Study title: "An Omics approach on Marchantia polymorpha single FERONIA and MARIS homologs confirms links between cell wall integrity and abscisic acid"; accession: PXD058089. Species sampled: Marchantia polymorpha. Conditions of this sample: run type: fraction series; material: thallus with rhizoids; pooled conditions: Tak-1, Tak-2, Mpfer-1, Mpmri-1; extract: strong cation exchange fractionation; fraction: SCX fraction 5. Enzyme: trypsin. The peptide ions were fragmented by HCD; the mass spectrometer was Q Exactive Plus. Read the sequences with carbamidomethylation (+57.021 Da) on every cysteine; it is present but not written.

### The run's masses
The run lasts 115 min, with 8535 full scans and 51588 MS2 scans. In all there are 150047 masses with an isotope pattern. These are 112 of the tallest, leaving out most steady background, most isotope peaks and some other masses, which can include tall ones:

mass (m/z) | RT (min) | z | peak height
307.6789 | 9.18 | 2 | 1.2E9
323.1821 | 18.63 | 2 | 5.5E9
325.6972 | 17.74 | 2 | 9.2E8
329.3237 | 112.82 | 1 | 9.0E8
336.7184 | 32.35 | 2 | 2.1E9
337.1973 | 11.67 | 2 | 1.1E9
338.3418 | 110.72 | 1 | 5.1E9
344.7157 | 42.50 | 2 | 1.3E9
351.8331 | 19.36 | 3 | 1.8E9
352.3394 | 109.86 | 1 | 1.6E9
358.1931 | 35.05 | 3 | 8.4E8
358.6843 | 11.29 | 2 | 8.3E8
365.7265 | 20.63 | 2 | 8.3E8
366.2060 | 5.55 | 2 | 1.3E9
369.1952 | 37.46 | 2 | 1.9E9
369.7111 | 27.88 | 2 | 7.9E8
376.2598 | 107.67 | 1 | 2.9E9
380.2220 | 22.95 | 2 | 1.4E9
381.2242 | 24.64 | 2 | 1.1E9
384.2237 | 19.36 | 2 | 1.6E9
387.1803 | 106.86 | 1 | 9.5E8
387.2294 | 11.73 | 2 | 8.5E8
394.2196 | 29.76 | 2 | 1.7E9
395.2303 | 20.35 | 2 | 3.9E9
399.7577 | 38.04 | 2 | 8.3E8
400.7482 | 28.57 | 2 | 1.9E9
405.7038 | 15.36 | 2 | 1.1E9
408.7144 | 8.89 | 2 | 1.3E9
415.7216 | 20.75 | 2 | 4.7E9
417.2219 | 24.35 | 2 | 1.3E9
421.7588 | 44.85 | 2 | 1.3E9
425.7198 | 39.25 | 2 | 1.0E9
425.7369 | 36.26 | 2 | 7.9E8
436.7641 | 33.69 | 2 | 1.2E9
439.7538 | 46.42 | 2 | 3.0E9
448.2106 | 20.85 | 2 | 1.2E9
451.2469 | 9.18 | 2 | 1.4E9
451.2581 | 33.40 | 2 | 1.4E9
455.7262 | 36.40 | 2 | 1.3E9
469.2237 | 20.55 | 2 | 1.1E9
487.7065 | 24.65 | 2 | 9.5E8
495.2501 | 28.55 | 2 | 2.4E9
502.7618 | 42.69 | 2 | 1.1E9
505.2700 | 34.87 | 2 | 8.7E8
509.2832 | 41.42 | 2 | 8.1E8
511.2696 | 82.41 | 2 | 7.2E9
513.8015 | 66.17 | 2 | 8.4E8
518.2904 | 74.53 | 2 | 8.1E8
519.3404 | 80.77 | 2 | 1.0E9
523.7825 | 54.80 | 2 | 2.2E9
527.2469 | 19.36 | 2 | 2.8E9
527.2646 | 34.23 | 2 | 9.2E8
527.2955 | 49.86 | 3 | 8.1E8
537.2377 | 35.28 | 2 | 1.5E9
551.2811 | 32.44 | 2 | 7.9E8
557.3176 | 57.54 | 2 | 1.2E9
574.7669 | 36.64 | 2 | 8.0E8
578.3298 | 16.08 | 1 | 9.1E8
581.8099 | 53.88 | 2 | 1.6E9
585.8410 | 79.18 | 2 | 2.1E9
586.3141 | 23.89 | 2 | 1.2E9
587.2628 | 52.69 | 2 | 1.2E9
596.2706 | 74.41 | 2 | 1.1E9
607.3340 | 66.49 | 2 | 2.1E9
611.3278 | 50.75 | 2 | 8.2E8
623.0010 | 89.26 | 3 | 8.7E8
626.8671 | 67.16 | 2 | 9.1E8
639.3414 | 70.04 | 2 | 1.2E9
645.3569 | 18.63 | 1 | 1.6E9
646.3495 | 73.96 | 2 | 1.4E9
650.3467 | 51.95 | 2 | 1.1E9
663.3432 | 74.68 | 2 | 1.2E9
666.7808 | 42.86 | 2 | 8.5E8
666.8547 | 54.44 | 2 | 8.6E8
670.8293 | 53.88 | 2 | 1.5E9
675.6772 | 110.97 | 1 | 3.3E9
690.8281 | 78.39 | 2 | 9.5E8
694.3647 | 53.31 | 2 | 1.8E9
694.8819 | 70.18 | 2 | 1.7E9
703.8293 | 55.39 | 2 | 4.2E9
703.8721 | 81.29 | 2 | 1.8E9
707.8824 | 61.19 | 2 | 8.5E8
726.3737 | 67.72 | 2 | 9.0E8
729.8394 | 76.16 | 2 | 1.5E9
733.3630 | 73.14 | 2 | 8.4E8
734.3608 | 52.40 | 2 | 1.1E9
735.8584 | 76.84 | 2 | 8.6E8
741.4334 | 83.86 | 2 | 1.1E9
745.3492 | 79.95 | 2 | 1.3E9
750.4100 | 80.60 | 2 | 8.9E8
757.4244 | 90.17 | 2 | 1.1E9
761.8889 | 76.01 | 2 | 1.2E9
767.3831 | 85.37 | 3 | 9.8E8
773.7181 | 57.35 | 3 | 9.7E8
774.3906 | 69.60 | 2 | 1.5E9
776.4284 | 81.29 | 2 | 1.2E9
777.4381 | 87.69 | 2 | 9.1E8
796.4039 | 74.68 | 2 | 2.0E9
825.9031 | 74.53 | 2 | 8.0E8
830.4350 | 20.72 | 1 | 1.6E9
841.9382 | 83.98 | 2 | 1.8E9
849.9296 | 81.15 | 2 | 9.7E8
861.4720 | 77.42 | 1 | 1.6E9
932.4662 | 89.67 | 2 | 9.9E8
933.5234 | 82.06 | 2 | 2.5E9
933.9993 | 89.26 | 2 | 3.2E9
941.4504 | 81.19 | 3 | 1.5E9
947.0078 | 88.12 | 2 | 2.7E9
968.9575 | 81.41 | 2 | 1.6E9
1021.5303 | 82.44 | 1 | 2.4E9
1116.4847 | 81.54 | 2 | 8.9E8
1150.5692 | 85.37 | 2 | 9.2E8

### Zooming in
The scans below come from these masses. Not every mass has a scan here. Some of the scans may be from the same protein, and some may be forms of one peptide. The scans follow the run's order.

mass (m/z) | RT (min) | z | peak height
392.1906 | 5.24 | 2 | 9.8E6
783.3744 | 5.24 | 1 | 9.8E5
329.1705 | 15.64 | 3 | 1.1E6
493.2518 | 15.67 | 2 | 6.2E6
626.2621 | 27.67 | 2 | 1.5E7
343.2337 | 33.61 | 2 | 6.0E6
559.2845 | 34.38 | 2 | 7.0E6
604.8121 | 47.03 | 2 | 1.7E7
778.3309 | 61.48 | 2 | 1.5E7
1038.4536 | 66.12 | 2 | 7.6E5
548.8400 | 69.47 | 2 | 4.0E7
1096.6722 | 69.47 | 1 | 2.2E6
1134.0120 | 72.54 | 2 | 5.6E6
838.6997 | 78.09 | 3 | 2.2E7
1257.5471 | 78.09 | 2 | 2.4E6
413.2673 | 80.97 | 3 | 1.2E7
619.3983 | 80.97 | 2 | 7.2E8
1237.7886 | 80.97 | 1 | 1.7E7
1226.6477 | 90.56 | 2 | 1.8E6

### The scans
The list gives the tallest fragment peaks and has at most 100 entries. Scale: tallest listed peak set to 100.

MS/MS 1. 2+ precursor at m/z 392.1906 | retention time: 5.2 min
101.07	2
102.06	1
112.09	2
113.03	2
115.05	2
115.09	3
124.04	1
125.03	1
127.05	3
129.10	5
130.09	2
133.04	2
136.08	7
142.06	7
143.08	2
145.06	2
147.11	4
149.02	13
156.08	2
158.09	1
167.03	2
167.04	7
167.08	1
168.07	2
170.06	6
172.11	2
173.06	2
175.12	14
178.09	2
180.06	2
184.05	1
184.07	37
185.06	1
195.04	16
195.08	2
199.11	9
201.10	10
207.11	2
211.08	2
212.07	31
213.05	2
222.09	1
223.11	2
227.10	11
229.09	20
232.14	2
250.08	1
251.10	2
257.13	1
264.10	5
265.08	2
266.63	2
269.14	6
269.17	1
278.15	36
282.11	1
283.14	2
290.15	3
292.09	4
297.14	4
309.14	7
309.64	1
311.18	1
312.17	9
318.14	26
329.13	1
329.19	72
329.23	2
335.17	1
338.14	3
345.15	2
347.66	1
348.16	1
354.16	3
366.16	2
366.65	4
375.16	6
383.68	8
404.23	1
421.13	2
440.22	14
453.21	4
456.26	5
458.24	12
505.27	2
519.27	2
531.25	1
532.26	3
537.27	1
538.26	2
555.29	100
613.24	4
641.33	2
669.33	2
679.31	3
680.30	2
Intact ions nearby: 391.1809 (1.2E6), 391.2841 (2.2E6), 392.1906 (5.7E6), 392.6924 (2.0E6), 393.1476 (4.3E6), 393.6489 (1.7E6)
Peak assignments: y1 (175.12), y2 (232.14), y3 (329.19), y4 (458.24), y5 (555.29), y5++ (278.15), y6 (669.33), y6++ (335.17), b2 (229.09), y1-NH3 (158.09), y3-H2O (311.18), y3-NH3 (312.17), y4-H2O (440.22), y5-H2O (537.27), y5-NH3 (538.26), y5-H2O++ (269.14), b2-H2O (211.08), b2-NH3 (212.07), a2 (201.10), precursor-NH3++ (383.68), internal PE-CO (199.11), internal PE (227.10), Imm-E (102.06), Imm-R-NH3 (112.09)
Best hit: NNPEPGR
Probability: 99%
Protein: Uncharacterized protein (Mp_1g03480, A0AAF6AL43)

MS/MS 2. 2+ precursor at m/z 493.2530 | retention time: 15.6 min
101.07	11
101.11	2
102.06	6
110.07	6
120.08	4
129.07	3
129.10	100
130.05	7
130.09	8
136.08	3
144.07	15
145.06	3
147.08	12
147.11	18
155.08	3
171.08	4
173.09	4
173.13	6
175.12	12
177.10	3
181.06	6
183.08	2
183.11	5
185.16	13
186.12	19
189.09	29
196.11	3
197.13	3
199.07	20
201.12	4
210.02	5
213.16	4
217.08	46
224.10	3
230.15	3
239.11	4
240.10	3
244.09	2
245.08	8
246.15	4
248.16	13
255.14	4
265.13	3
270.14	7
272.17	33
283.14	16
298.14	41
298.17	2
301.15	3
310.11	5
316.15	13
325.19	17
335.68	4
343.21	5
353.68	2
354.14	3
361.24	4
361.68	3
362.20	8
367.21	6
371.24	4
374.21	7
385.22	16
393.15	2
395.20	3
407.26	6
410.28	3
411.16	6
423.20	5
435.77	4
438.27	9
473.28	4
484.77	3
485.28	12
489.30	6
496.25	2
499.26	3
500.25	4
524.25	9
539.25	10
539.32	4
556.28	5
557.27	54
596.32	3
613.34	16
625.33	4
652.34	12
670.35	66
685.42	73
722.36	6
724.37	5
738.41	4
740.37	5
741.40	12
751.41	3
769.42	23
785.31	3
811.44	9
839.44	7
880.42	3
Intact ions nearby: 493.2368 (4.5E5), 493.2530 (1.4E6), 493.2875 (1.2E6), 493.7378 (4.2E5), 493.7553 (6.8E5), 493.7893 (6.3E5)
Peak assignments: y1 (147.11), y2 (248.16), y3 (385.22), y4 (500.25), y5 (557.27), y6 (670.35), y6++ (335.68), y7 (769.42), b2 (217.08), b3 (316.15), y1-H2O (129.10), y1-NH3 (130.09), y2-H2O (230.15), y3-H2O (367.21), y5-H2O (539.25), y6-H2O (652.34), y7-H2O (751.41), b2-H2O (199.07), b3-H2O (298.14), a2 (189.09), internal GDH (310.11), internal DHT (354.14), internal GDHT (411.16), internal IGDH (423.20), Imm-K (101.11), Imm-H (110.07)
Best hit: DTVIGDHTK
Probability: 99%
Protein: UDP-3-O-[3-hydroxymyristoyl] glucosamine N-acyltransferase non-repeat region domain-containing protein (AXG93_1618s1060, A0A176VN44)
Looks chimeric with: DGKPVQITK, 2+, precursor 493.29. Ions: b3 (301.15), y3 (361.24), y4 (489.30), b6 (625.33), y6 (685.42)

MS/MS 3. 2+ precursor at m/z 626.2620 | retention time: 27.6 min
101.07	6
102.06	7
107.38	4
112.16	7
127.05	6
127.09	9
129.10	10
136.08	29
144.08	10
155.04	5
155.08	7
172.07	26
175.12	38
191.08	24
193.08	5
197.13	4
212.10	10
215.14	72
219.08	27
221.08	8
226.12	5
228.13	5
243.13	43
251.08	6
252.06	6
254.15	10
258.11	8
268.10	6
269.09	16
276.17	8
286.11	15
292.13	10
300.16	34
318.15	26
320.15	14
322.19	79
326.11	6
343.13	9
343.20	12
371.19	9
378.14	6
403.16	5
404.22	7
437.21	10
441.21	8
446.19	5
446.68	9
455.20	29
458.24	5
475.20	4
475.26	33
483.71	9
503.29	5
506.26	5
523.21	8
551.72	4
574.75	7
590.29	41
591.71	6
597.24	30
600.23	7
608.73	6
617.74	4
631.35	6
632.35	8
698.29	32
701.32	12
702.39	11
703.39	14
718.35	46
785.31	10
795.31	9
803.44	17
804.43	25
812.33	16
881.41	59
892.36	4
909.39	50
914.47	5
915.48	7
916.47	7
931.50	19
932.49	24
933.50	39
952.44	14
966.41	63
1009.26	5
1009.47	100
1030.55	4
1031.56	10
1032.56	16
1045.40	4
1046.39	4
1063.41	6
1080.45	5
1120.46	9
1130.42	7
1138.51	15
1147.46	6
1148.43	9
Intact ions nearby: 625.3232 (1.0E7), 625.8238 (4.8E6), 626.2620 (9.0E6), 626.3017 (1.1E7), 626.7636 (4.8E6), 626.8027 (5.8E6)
Peak assignments: y1 (175.12), y2 (322.19), y3 (437.21), y4 (597.24), y5 (698.29), y6 (812.33), y7 (909.39), y7++ (455.20), y8 (966.41), y8++ (483.71), y9 (1080.45), b2 (172.07), b3 (286.11), b4 (343.13), y6-NH3 (795.31), y7-NH3 (892.36), y7-H2O++ (446.19), y7-NH3++ (446.68), y9-NH3 (1063.41), b2-NH3 (155.04), b3-H2O (268.10), b3-NH3 (269.09), b4-NH3 (326.11), a2 (144.08), precursor-NH3++ (617.74)
Best hit: NGNGPNTCDFR
Probability: 99%
Protein: glucan endo-1,3-beta-D-glucosidase (Mp_1g11180, A0AAF6ANX6)
Looks chimeric with: LEGAYQDAQTR, 2+, precursor 626.30. Ions: b2 (243.13), y2 (276.17), b3 (300.16), b4 (371.19), y3 (404.22), y4 (475.26), y5 (590.29), y6 (718.35), y7 (881.41), y8 (952.44), y9 (1009.47), y10 (1138.51)

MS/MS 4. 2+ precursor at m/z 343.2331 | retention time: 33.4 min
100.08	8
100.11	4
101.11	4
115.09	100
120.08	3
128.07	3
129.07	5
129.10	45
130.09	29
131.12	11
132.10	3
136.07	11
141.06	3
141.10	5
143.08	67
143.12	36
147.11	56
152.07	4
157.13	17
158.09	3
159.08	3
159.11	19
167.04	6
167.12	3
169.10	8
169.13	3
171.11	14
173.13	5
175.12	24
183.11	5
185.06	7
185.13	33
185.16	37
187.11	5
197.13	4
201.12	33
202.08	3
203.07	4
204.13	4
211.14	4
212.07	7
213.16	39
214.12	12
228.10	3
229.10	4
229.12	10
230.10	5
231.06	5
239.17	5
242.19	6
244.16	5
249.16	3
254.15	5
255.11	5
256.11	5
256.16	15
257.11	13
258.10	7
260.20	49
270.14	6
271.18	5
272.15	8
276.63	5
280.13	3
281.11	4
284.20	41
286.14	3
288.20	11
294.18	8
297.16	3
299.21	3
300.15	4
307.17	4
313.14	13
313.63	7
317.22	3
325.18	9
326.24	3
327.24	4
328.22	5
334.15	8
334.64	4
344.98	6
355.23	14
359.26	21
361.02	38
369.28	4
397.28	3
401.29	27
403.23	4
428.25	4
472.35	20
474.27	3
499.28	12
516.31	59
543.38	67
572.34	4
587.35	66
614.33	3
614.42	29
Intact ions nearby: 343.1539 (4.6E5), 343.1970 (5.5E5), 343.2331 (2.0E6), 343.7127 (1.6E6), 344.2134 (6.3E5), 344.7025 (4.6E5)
Peak assignments: y1 (147.11), y2 (260.20), y3 (359.26), y4 (472.35), y5 (543.38), y6 (614.42), b2 (143.08), b3 (214.12), y1-H2O (129.10), y1-NH3 (130.09), y2-H2O (242.19), a2 (115.09), internal AAL (256.16), internal ALV (284.20), internal LVL (326.24), internal AALV (355.23), internal ALVL (397.28), Imm-K (101.11)
Best hit: AAALVLK
Probability: 50%
Other contenders: AAALVIK (confidence 50%)
These differ only by I and L, which have the same mass.
Protein: Anaphase-promoting complex subunit 5 (AXG93_3960s1470, A0A176VKF9)

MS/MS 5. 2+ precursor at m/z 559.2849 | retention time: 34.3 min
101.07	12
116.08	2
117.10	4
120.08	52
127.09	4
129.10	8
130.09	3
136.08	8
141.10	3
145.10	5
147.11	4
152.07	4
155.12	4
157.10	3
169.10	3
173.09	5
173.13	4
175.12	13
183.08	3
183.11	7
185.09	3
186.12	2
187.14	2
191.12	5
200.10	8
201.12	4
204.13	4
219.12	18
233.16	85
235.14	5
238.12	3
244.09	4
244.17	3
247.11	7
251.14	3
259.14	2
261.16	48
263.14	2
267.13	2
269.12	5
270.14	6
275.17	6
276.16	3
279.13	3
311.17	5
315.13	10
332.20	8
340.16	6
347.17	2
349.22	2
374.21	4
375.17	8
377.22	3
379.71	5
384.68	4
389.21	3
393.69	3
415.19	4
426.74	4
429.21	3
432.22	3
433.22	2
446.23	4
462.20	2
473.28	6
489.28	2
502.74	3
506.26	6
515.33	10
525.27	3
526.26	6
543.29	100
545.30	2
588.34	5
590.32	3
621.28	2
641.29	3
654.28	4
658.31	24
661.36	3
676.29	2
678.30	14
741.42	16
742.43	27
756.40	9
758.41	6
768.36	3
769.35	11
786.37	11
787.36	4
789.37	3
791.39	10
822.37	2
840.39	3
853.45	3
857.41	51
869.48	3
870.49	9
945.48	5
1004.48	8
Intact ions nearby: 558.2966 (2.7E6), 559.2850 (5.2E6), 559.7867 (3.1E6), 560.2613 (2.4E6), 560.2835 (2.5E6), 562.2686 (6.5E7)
Peak assignments: y1 (147.11), y2 (204.13), y3 (275.17), y4 (389.21), y5 (446.23), y6 (543.29), y7 (658.31), y8 (786.37), y8++ (393.69), y9 (857.41), y9++ (429.21), y10 (1004.48), y10++ (502.74), b2 (261.16), b3 (332.20), y1-H2O (129.10), y1-NH3 (130.09), y2-H2O (186.12), y6-NH3 (526.26), y7-NH3 (641.29), y8-H2O (768.36), y8-NH3 (769.35), y8-H2O++ (384.68), y9-NH3 (840.39), a2 (233.16), internal AQ (200.10), internal QD (244.09), internal PGN (269.12), internal AQD (315.13), internal PGNA (340.16), internal FAQ (347.17), internal FAQD (462.20), Imm-Q (101.07), Imm-F (120.08)
Best hit: LFAQDPGNAGK
Probability: 99%
Protein: Alliinase C-terminal domain-containing protein (AXG93_146s1060, A0A176W9F5)

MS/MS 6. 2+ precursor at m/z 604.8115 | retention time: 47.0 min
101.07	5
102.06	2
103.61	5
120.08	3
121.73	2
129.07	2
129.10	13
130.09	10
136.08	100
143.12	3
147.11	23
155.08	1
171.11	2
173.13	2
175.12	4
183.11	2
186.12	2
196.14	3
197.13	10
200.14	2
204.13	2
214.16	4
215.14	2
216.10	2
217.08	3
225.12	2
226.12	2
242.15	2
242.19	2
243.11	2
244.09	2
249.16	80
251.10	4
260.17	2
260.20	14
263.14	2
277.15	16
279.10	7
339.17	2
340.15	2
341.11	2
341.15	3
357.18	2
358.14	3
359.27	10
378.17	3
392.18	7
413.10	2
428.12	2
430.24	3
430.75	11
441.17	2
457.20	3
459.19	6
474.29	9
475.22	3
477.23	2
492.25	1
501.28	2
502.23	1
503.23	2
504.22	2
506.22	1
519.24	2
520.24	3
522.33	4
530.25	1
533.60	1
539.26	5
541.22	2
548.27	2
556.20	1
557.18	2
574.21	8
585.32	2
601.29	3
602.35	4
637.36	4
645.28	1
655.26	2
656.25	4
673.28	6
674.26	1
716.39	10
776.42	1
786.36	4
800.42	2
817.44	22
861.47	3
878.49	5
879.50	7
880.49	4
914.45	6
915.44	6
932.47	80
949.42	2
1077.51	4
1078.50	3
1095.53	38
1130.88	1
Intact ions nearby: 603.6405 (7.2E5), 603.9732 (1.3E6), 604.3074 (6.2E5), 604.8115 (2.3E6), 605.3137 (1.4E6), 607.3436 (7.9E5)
Peak assignments: y1 (147.11), y2 (260.20), y3 (359.27), y4 (474.29), y5 (602.35), y6 (716.39), y7 (817.44), y8 (932.47), y9 (1095.53), y9++ (548.27), b2 (277.15), b3 (392.18), b8 (949.42), y1-H2O (129.10), y1-NH3 (130.09), y2-H2O (242.19), y5-NH3 (585.32), y7-NH3 (800.42), y8-H2O (914.45), y8-NH3 (915.44), y9-NH3 (1078.50), y9-H2O++ (539.26), b4-H2O (475.22), a2 (249.16), internal TN (216.10), internal DT (217.08), internal NQ (243.11), internal QD (244.09), internal YD-CO (251.10), internal YD (279.10), internal NQD (358.14), internal NQDV (457.20), Imm-Q (101.07), Imm-Y (136.08)
Best hit: IYDTNQDVLK
Probability: 99%
Protein: glucan endo-1,3-beta-D-glucosidase (Mp_1g11180, A0AAF6ANX6)

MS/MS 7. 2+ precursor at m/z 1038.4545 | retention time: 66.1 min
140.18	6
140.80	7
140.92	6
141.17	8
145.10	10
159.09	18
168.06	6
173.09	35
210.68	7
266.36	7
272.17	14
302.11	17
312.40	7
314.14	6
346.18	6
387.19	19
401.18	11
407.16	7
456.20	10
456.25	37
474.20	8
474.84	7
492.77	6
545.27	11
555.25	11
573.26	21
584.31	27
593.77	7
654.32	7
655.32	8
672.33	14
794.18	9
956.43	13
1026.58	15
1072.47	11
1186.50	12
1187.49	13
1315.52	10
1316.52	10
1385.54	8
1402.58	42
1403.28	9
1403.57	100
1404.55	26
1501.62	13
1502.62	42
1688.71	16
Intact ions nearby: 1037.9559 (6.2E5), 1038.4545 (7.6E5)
Peak assignments: y2 (272.17), y4 (456.25), y6 (584.31), y9 (956.43), y11 (1186.50), y12 (1315.52), y13 (1402.58), y14 (1501.62), b2 (173.09), b4 (387.19), b5 (573.26), b6 (672.33), y13-NH3 (1385.54), b5-H2O (555.25), b6-H2O (654.32), a2 (145.10), a5 (545.27), internal DW (302.11), internal VDW (401.18), Imm-W (159.09), b6-H2O 13C (655.32), y12 13C (1316.52), y13 13C (1403.57), y14 13C (1502.62)
Best hit: TAVDWVSEDDQEDGAPSPR isolated at M+2
Probability: 99%
Protein: Cleavage and polyadenylation specificity factor subunit 1 (AXG93_4542s1480, A0A176W0N2)

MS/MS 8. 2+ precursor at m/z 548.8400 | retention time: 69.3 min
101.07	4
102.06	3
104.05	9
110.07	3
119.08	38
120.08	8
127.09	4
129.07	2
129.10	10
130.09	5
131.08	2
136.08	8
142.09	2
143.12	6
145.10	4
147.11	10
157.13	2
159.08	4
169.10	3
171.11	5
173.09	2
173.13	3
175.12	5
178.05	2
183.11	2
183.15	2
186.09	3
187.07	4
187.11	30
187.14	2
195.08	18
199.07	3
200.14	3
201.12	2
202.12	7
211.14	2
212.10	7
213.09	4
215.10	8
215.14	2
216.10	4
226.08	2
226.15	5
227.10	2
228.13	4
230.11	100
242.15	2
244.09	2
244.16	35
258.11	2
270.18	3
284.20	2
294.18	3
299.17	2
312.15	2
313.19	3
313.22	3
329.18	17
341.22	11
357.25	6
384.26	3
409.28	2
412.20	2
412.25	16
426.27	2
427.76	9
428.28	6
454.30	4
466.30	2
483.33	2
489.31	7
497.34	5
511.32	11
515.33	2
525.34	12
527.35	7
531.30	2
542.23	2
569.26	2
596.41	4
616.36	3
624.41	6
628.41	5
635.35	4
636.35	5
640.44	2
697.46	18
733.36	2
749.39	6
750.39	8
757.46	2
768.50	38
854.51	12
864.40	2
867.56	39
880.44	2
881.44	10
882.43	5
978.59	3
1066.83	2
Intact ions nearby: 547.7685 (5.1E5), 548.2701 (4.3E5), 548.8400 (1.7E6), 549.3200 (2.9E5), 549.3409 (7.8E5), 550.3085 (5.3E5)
Peak assignments: y1 (147.11), y2 (244.16), y3 (357.25), y4 (428.28), y5 (527.35), y6 (640.44), y7 (697.46), y8 (768.50), y9 (867.56), b2 (230.11), b3 (329.18), y1-H2O (129.10), y1-NH3 (130.09), y2-H2O (226.15), b2-H2O (212.10), b2-NH3 (213.09), b3-NH3 (312.15), a2 (202.12), internal AG (129.07), internal VA-CO (143.12), internal VA (171.11), internal LP-CO (183.15), internal QV-CO (200.14), internal LP (211.14), internal QV (228.13), internal AGI (242.15), internal GIV (270.18), internal IVA (284.20), internal QVA (299.17), internal VAGI (341.22), Imm-Q (101.07)
Best hit: TQVAGIVALPK
Probability: 99%
Protein: Uncharacterized protein (Mp_1g03480, A0AAF6AL43)

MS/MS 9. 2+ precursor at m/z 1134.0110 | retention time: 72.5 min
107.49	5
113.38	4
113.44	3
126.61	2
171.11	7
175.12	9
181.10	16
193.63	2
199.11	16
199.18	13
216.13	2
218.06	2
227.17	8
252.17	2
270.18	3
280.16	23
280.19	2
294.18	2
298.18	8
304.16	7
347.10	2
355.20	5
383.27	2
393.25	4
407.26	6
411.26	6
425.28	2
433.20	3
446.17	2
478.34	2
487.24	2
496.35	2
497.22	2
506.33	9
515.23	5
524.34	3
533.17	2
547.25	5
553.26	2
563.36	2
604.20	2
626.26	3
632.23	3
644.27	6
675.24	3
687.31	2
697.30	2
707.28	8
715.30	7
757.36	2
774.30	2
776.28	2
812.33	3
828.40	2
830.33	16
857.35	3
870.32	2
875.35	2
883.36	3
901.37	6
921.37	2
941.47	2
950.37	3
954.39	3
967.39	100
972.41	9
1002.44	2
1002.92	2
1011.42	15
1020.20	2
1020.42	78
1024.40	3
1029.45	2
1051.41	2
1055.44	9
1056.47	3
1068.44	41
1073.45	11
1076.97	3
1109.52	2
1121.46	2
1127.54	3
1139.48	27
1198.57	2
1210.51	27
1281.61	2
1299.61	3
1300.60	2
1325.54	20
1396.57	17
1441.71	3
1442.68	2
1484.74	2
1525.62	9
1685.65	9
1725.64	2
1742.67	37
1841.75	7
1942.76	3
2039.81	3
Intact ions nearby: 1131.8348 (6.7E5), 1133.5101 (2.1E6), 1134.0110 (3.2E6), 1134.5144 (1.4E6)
Peak assignments: y1 (175.12), y2 (304.16), y3 (433.20), y4 (547.25), y5 (707.28), y7 (967.39), y8 (1068.44), y9 (1139.48), y10 (1210.51), y11 (1325.54), y12 (1396.57), y13 (1525.62), y14 (1685.65), y15 (1742.67), y16 (1841.75), y16++ (921.37), y18++ (1020.42), y19++ (1076.97), b2 (227.17), b4 (425.28), b5 (524.34), b9 (941.47), b11 (1127.54), b12 (1198.57), b13 (1299.61), y7-NH3 (950.37), y8-NH3 (1051.41), y9-H2O (1121.46), y15-NH3 (1725.64), y18-H2O++ (1011.42), b4-H2O (407.26), b5-H2O (506.33), b6-H2O (563.36), b11-H2O (1109.52), b13-H2O (1281.61), a2 (199.18), a5 (496.35), internal PT-CO (171.11), internal PT-H2O (181.10), internal PT (199.11), internal GC (218.06), internal PTV-H2O (280.16), internal PTV (298.18), internal GCE (347.10), internal PTVG (355.20), internal LPTV (411.26), internal VGCE (446.17), internal PTVGC (515.23), internal CNEE (533.17), internal PTVGCE (644.27)
Best hit: LLPTVGCEADAATPYCNEER isolated at M+1
Probability: 99%
Protein: Uncharacterized protein (Mp_1g03480, A0AAF6AL43)

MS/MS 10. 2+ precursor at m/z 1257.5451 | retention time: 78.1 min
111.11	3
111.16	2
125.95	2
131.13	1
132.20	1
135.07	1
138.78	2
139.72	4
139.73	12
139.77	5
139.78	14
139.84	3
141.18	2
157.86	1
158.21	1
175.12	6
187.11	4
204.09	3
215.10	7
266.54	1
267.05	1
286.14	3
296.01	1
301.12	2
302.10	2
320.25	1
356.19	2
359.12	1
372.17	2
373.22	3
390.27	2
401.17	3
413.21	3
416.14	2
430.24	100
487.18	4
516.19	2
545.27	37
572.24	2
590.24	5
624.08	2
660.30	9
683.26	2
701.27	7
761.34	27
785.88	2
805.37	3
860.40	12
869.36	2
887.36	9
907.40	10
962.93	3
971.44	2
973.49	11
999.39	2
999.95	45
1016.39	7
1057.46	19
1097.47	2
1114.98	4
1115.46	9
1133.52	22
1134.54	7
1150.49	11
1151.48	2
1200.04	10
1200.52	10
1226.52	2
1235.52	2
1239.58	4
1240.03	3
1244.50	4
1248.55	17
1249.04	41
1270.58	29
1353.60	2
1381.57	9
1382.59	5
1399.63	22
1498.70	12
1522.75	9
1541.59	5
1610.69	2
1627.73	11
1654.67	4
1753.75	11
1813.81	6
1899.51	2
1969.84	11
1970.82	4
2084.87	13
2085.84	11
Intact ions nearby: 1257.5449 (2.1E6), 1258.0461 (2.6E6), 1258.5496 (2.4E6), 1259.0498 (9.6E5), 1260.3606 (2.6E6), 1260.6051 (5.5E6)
Peak assignments: y1 (175.12), y3 (373.22), y4 (430.24), y5 (545.27), y6 (660.30), y7 (761.34), y8 (860.40), y9 (973.49), y10 (1133.52), y11 (1270.58), y12 (1399.63), y13 (1498.70), y14 (1627.73), y15 (1813.81), y15++ (907.40), y16++ (971.44), y17++ (999.95), y18++ (1057.46), y19++ (1114.98), y20++ (1150.49), y21++ (1200.04), b2 (215.10), b3 (286.14), b4 (401.17), b5 (516.19), b7 (701.27), b8 (887.36), b9 (1016.39), b10 (1115.46), b11 (1244.50), b12 (1381.57), b13 (1541.59), b14 (1654.67), b15 (1753.75), b17 (1969.84), b18 (2084.87), y3-NH3 (356.19), y4-NH3 (413.21), y12-NH3 (1382.59), y14-NH3 (1610.69), y14-H2O++ (805.37), y16-NH3++ (962.93), b7-H2O (683.26), a2 (187.11), precursor-H2O++ (1248.55), precursor-NH3++ (1249.04), internal DGQ (301.12), internal ADD (302.10), internal ADDG (359.12), internal GQW (372.17), internal DDGQ (416.14)
Best hit: DVADDGQWEVEHCLVTDDGPTR
Probability: 99%
Protein: Uncharacterized protein (Mp_1g03480, A0AAF6AL43)

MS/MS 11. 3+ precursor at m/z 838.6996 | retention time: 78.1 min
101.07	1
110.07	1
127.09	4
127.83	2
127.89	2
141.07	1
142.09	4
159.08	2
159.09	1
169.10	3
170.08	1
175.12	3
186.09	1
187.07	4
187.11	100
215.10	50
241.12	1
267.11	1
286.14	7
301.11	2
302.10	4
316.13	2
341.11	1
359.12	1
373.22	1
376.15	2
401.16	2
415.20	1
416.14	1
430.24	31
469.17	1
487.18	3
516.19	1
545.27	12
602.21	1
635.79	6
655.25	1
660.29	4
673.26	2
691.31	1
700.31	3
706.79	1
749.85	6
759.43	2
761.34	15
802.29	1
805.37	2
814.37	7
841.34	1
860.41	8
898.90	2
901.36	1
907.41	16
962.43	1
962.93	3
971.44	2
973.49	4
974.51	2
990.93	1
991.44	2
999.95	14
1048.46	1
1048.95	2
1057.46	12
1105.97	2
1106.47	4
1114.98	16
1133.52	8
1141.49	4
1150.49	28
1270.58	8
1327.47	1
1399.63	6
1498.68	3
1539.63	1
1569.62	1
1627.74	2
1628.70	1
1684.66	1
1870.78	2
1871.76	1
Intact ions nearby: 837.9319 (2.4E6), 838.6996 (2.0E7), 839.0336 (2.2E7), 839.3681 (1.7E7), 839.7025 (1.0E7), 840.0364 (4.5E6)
The same neutral mass as scan 10, at another charge and at about the same time. Recurring here: that scan's y13, y14, y15++, y16++, y17++, y18++, y19++ and y20++.
Peak assignments: y1 (175.12), y3 (373.22), y4 (430.24), y5 (545.27), y6 (660.29), y7 (761.34), y8 (860.41), y9 (973.49), y10 (1133.52), y11 (1270.58), y11++ (635.79), y12 (1399.63), y12++ (700.31), y13 (1498.68), y13++ (749.85), y14 (1627.74), y14++ (814.37), y15++ (907.41), y16++ (971.44), y17++ (999.95), y18++ (1057.46), y19++ (1114.98), y20++ (1150.49), b2 (215.10), b3 (286.14), b4 (401.16), b5 (516.19), y12-H2O++ (691.31), y14-H2O++ (805.37), y15-NH3++ (898.90), y16-H2O++ (962.43), y16-NH3++ (962.93), y17-NH3++ (991.44), y18-H2O++ (1048.46), y18-NH3++ (1048.95), y19-H2O++ (1105.97), y19-NH3++ (1106.47), y20-H2O++ (1141.49), a2 (187.11), internal AD-CO (159.08), internal GQ (186.09), internal AD (187.07), internal EH (267.11), internal DGQ (301.11), internal ADD (302.10), internal WE (316.13), internal ADDG (359.12), internal WEV (415.20), internal DDGQ (416.14), Imm-Q (101.07), Imm-H (110.07), Imm-W (159.09)
Best hit: DVADDGQWEVEHCLVTDDGPTR
Probability: 99%
Protein: Uncharacterized protein (Mp_1g03480, A0AAF6AL43)

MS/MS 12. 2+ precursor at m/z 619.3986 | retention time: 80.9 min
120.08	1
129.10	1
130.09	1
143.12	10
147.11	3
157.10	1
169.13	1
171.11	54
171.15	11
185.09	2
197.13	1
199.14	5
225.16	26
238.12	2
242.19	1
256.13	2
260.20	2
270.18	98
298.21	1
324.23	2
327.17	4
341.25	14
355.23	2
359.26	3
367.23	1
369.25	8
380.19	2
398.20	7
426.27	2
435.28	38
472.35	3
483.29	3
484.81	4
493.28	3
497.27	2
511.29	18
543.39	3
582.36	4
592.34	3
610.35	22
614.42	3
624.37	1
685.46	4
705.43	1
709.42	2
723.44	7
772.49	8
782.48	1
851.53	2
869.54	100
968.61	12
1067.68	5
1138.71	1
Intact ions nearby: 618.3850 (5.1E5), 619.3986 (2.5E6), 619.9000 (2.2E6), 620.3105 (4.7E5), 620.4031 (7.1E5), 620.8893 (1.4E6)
Peak assignments: y1 (147.11), y2 (260.20), y3 (359.26), y4 (472.35), y5 (543.39), y6 (614.42), y7 (685.46), y8 (772.49), y9 (869.54), y9++ (435.28), y10 (968.61), y10++ (484.81), y11 (1067.68), y12 (1138.71), b2 (171.11), b3 (270.18), b4 (369.25), b7 (624.37), y1-H2O (129.10), y1-NH3 (130.09), y3-H2O (341.25), y9-H2O (851.53), y9-H2O++ (426.27), a2 (143.12), a3 (242.19), internal PS-CO (157.10), internal VP-CO (169.13), internal VV-CO (171.15), internal PS (185.09), internal VP (197.13), internal VV (199.14), internal PSA-H2O (238.12), internal PSA (256.13), internal PSAA (327.17), internal AALV (355.23), internal AVVP (367.23), internal PSAAA (398.20), internal PSAAAL (511.29)
Best hit: VAVVPSAAALVIK
Probability: 99%
Protein: Anaphase-promoting complex subunit 5 (AXG93_3960s1470, A0A176VKF9)

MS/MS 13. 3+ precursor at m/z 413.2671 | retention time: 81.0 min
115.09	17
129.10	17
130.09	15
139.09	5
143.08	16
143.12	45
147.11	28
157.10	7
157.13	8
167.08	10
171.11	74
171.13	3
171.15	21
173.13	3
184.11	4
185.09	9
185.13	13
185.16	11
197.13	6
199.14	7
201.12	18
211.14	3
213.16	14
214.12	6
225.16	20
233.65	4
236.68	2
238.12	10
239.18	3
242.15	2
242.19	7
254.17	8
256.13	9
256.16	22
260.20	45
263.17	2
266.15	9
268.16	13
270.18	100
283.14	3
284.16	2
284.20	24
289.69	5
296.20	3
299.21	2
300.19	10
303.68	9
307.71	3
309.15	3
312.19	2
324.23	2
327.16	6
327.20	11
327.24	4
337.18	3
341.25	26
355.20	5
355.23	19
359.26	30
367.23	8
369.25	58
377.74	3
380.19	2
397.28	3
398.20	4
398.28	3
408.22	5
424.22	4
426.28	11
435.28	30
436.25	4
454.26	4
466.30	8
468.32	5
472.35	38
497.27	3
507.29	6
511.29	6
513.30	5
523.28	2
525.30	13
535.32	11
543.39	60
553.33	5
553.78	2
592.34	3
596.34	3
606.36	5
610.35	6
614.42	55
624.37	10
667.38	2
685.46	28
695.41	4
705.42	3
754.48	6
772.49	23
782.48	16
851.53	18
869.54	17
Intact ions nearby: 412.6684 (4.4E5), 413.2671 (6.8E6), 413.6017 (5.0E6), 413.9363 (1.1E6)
The same neutral mass as scan 12, in a different charge state and at about the same time. The peaks in common include that scan's y3, y4, y5, y6, y7, y8, y9 and y9++.
Peak assignments: y1 (147.11), y2 (260.20), y3 (359.26), y4 (472.35), y4++ (236.68), y5 (543.39), y6 (614.42), y6++ (307.71), y7 (685.46), y8 (772.49), y9 (869.54), y9++ (435.28), b2 (171.11), b3 (270.18), b4 (369.25), b5 (466.30), b6 (553.33), b7 (624.37), b8 (695.41), y1-H2O (129.10), y1-NH3 (130.09), y3-H2O (341.25), y8-H2O (754.48), y8-H2O++ (377.74), y9-H2O (851.53), b6-H2O (535.32), b7-H2O (606.36), a2 (143.12), a3 (242.19), internal AA-CO (115.09), internal AA (143.08), internal PS-CO (157.10), internal AL-CO (157.13), internal PS-H2O (167.08), internal VV-CO (171.15), internal PS (185.09), internal AL (185.13), internal LV-CO (185.16), internal VP (197.13), internal VV (199.14), internal LV (213.16), internal AAA (214.12), internal PSA-H2O (238.12), internal PSA (256.13), internal AAL (256.16), internal ALV (284.20), internal VVP (296.20), internal PSAA (327.16), internal AAAL (327.20), internal VPSA (355.20), internal AALV (355.23), internal AVVP (367.23), internal ALVI (397.28), internal PSAAA (398.20), internal PSAAAL (511.29)
Best hit: VAVVPSAAALVIK
Probability: 99%
Protein: Anaphase-promoting complex subunit 5 (AXG93_3960s1470, A0A176VKF9)

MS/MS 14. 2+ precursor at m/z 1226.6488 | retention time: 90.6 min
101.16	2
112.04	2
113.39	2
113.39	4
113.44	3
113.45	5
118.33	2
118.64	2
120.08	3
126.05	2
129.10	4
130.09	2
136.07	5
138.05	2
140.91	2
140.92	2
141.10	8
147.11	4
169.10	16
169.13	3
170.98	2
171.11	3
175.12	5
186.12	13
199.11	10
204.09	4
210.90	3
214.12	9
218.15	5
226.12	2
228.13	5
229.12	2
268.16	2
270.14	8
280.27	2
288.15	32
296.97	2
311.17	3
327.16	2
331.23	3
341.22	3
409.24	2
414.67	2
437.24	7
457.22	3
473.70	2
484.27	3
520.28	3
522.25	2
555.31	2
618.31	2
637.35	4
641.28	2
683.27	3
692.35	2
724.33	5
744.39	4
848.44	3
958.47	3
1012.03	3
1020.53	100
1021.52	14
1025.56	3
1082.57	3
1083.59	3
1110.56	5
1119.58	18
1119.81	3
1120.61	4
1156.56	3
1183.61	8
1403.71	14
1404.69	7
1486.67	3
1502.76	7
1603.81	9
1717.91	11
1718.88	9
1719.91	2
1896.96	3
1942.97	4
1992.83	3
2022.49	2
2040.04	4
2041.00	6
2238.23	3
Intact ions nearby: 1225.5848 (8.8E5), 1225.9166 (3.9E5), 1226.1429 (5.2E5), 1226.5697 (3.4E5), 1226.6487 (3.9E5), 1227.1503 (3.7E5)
Peak assignments: y1 (147.11), y2 (218.15), y3 (331.23), y6 (744.39), y9 (1025.56), y10 (1082.57), y11 (1183.61), y13 (1403.71), y14 (1502.76), y15 (1603.81), y18 (1942.97), y19 (2040.04), y19++ (1020.53), y21++ (1119.58), b2 (214.12), b3 (311.17), b8 (848.44), y1-H2O (129.10), y1-NH3 (130.09), y19-NH3++ (1012.03), y21-H2O++ (1110.56), a2 (186.12), internal PA-CO (141.10), internal PA (169.10), internal PT-CO (171.11), internal PT (199.11), internal GPA (226.12), internal TGPA (327.16), internal PPEI (437.24), internal PTPPE (522.25), internal PPEITV (637.35), Imm-Y (136.07)
Best hit: NVPTPPEITVGYTGPALSYYIAK isolated at M+1
Probability: 99%
Protein: Uncharacterized protein (AXG93_2997s1070, A0A176VRD3)

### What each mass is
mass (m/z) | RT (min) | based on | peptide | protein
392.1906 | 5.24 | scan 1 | NNPEPGR | Uncharacterized protein (A0AAF6AL43)
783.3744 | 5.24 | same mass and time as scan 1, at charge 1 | NNPEPGR | Uncharacterized protein (A0AAF6AL43)
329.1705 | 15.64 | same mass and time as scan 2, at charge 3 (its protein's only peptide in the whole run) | DTVIGDHTK | UDP-3-O-[3-hydroxymyristoyl] glucosamine N-acyltransferase non-repeat region domain-containing protein (A0A176VN44) (rests on one peptide)
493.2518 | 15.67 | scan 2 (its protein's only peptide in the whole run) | DTVIGDHTK | UDP-3-O-[3-hydroxymyristoyl] glucosamine N-acyltransferase non-repeat region domain-containing protein (A0A176VN44) (rests on one peptide)
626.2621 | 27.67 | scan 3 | NGNGPNTCDFR | glucan endo-1,3-beta-D-glucosidase (A0AAF6ANX6)
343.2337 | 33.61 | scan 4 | AAALVLK (I or L uncertain) | Anaphase-promoting complex subunit 5 (A0A176VKF9)
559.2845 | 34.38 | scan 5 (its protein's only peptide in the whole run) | LFAQDPGNAGK | Alliinase C-terminal domain-containing protein (A0A176W9F5) (rests on one peptide)
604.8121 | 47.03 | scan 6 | IYDTNQDVLK | glucan endo-1,3-beta-D-glucosidase (A0AAF6ANX6)
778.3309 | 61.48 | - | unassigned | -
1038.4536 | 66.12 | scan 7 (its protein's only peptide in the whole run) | TAVDWVSEDDQEDGAPSPR isolated at M+2 | Cleavage and polyadenylation specificity factor subunit 1 (A0A176W0N2) (rests on one peptide)
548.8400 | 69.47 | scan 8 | TQVAGIVALPK | Uncharacterized protein (A0AAF6AL43)
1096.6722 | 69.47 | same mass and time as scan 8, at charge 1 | TQVAGIVALPK | Uncharacterized protein (A0AAF6AL43)
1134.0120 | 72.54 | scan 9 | LLPTVGCEADAATPYCNEER isolated at M+1 | Uncharacterized protein (A0AAF6AL43)
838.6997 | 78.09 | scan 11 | DVADDGQWEVEHCLVTDDGPTR | Uncharacterized protein (A0AAF6AL43)
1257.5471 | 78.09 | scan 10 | DVADDGQWEVEHCLVTDDGPTR | Uncharacterized protein (A0AAF6AL43)
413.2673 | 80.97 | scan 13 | VAVVPSAAALVIK | Anaphase-promoting complex subunit 5 (A0A176VKF9)
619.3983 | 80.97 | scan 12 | VAVVPSAAALVIK | Anaphase-promoting complex subunit 5 (A0A176VKF9)
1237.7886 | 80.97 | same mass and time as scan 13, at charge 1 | VAVVPSAAALVIK | Anaphase-promoting complex subunit 5 (A0A176VKF9)
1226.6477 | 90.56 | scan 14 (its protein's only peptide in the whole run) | NVPTPPEITVGYTGPALSYYIAK isolated at M+1 | Uncharacterized protein (A0A176VRD3) (rests on one peptide)

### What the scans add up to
- Scans 1, 8, 9, 10 and 11: 4 peptides of Uncharacterized protein (Mp_1g03480, A0AAF6AL43). These scans cover residues 135-154, 182-188, 196-217 and 310-320 of its 373 residues.
- Scans 3 and 6: 2 peptides of glucan endo-1,3-beta-D-glucosidase (Mp_1g11180, A0AAF6ANX6). These scans cover residues 61-70 and 422-432 of its 494 residues.
- Scans 4, 12 and 13: 2 peptides of Anaphase-promoting complex subunit 5 (AXG93_3960s1470, A0A176VKF9). These scans cover residues 1023-1035 of its 1117 residues.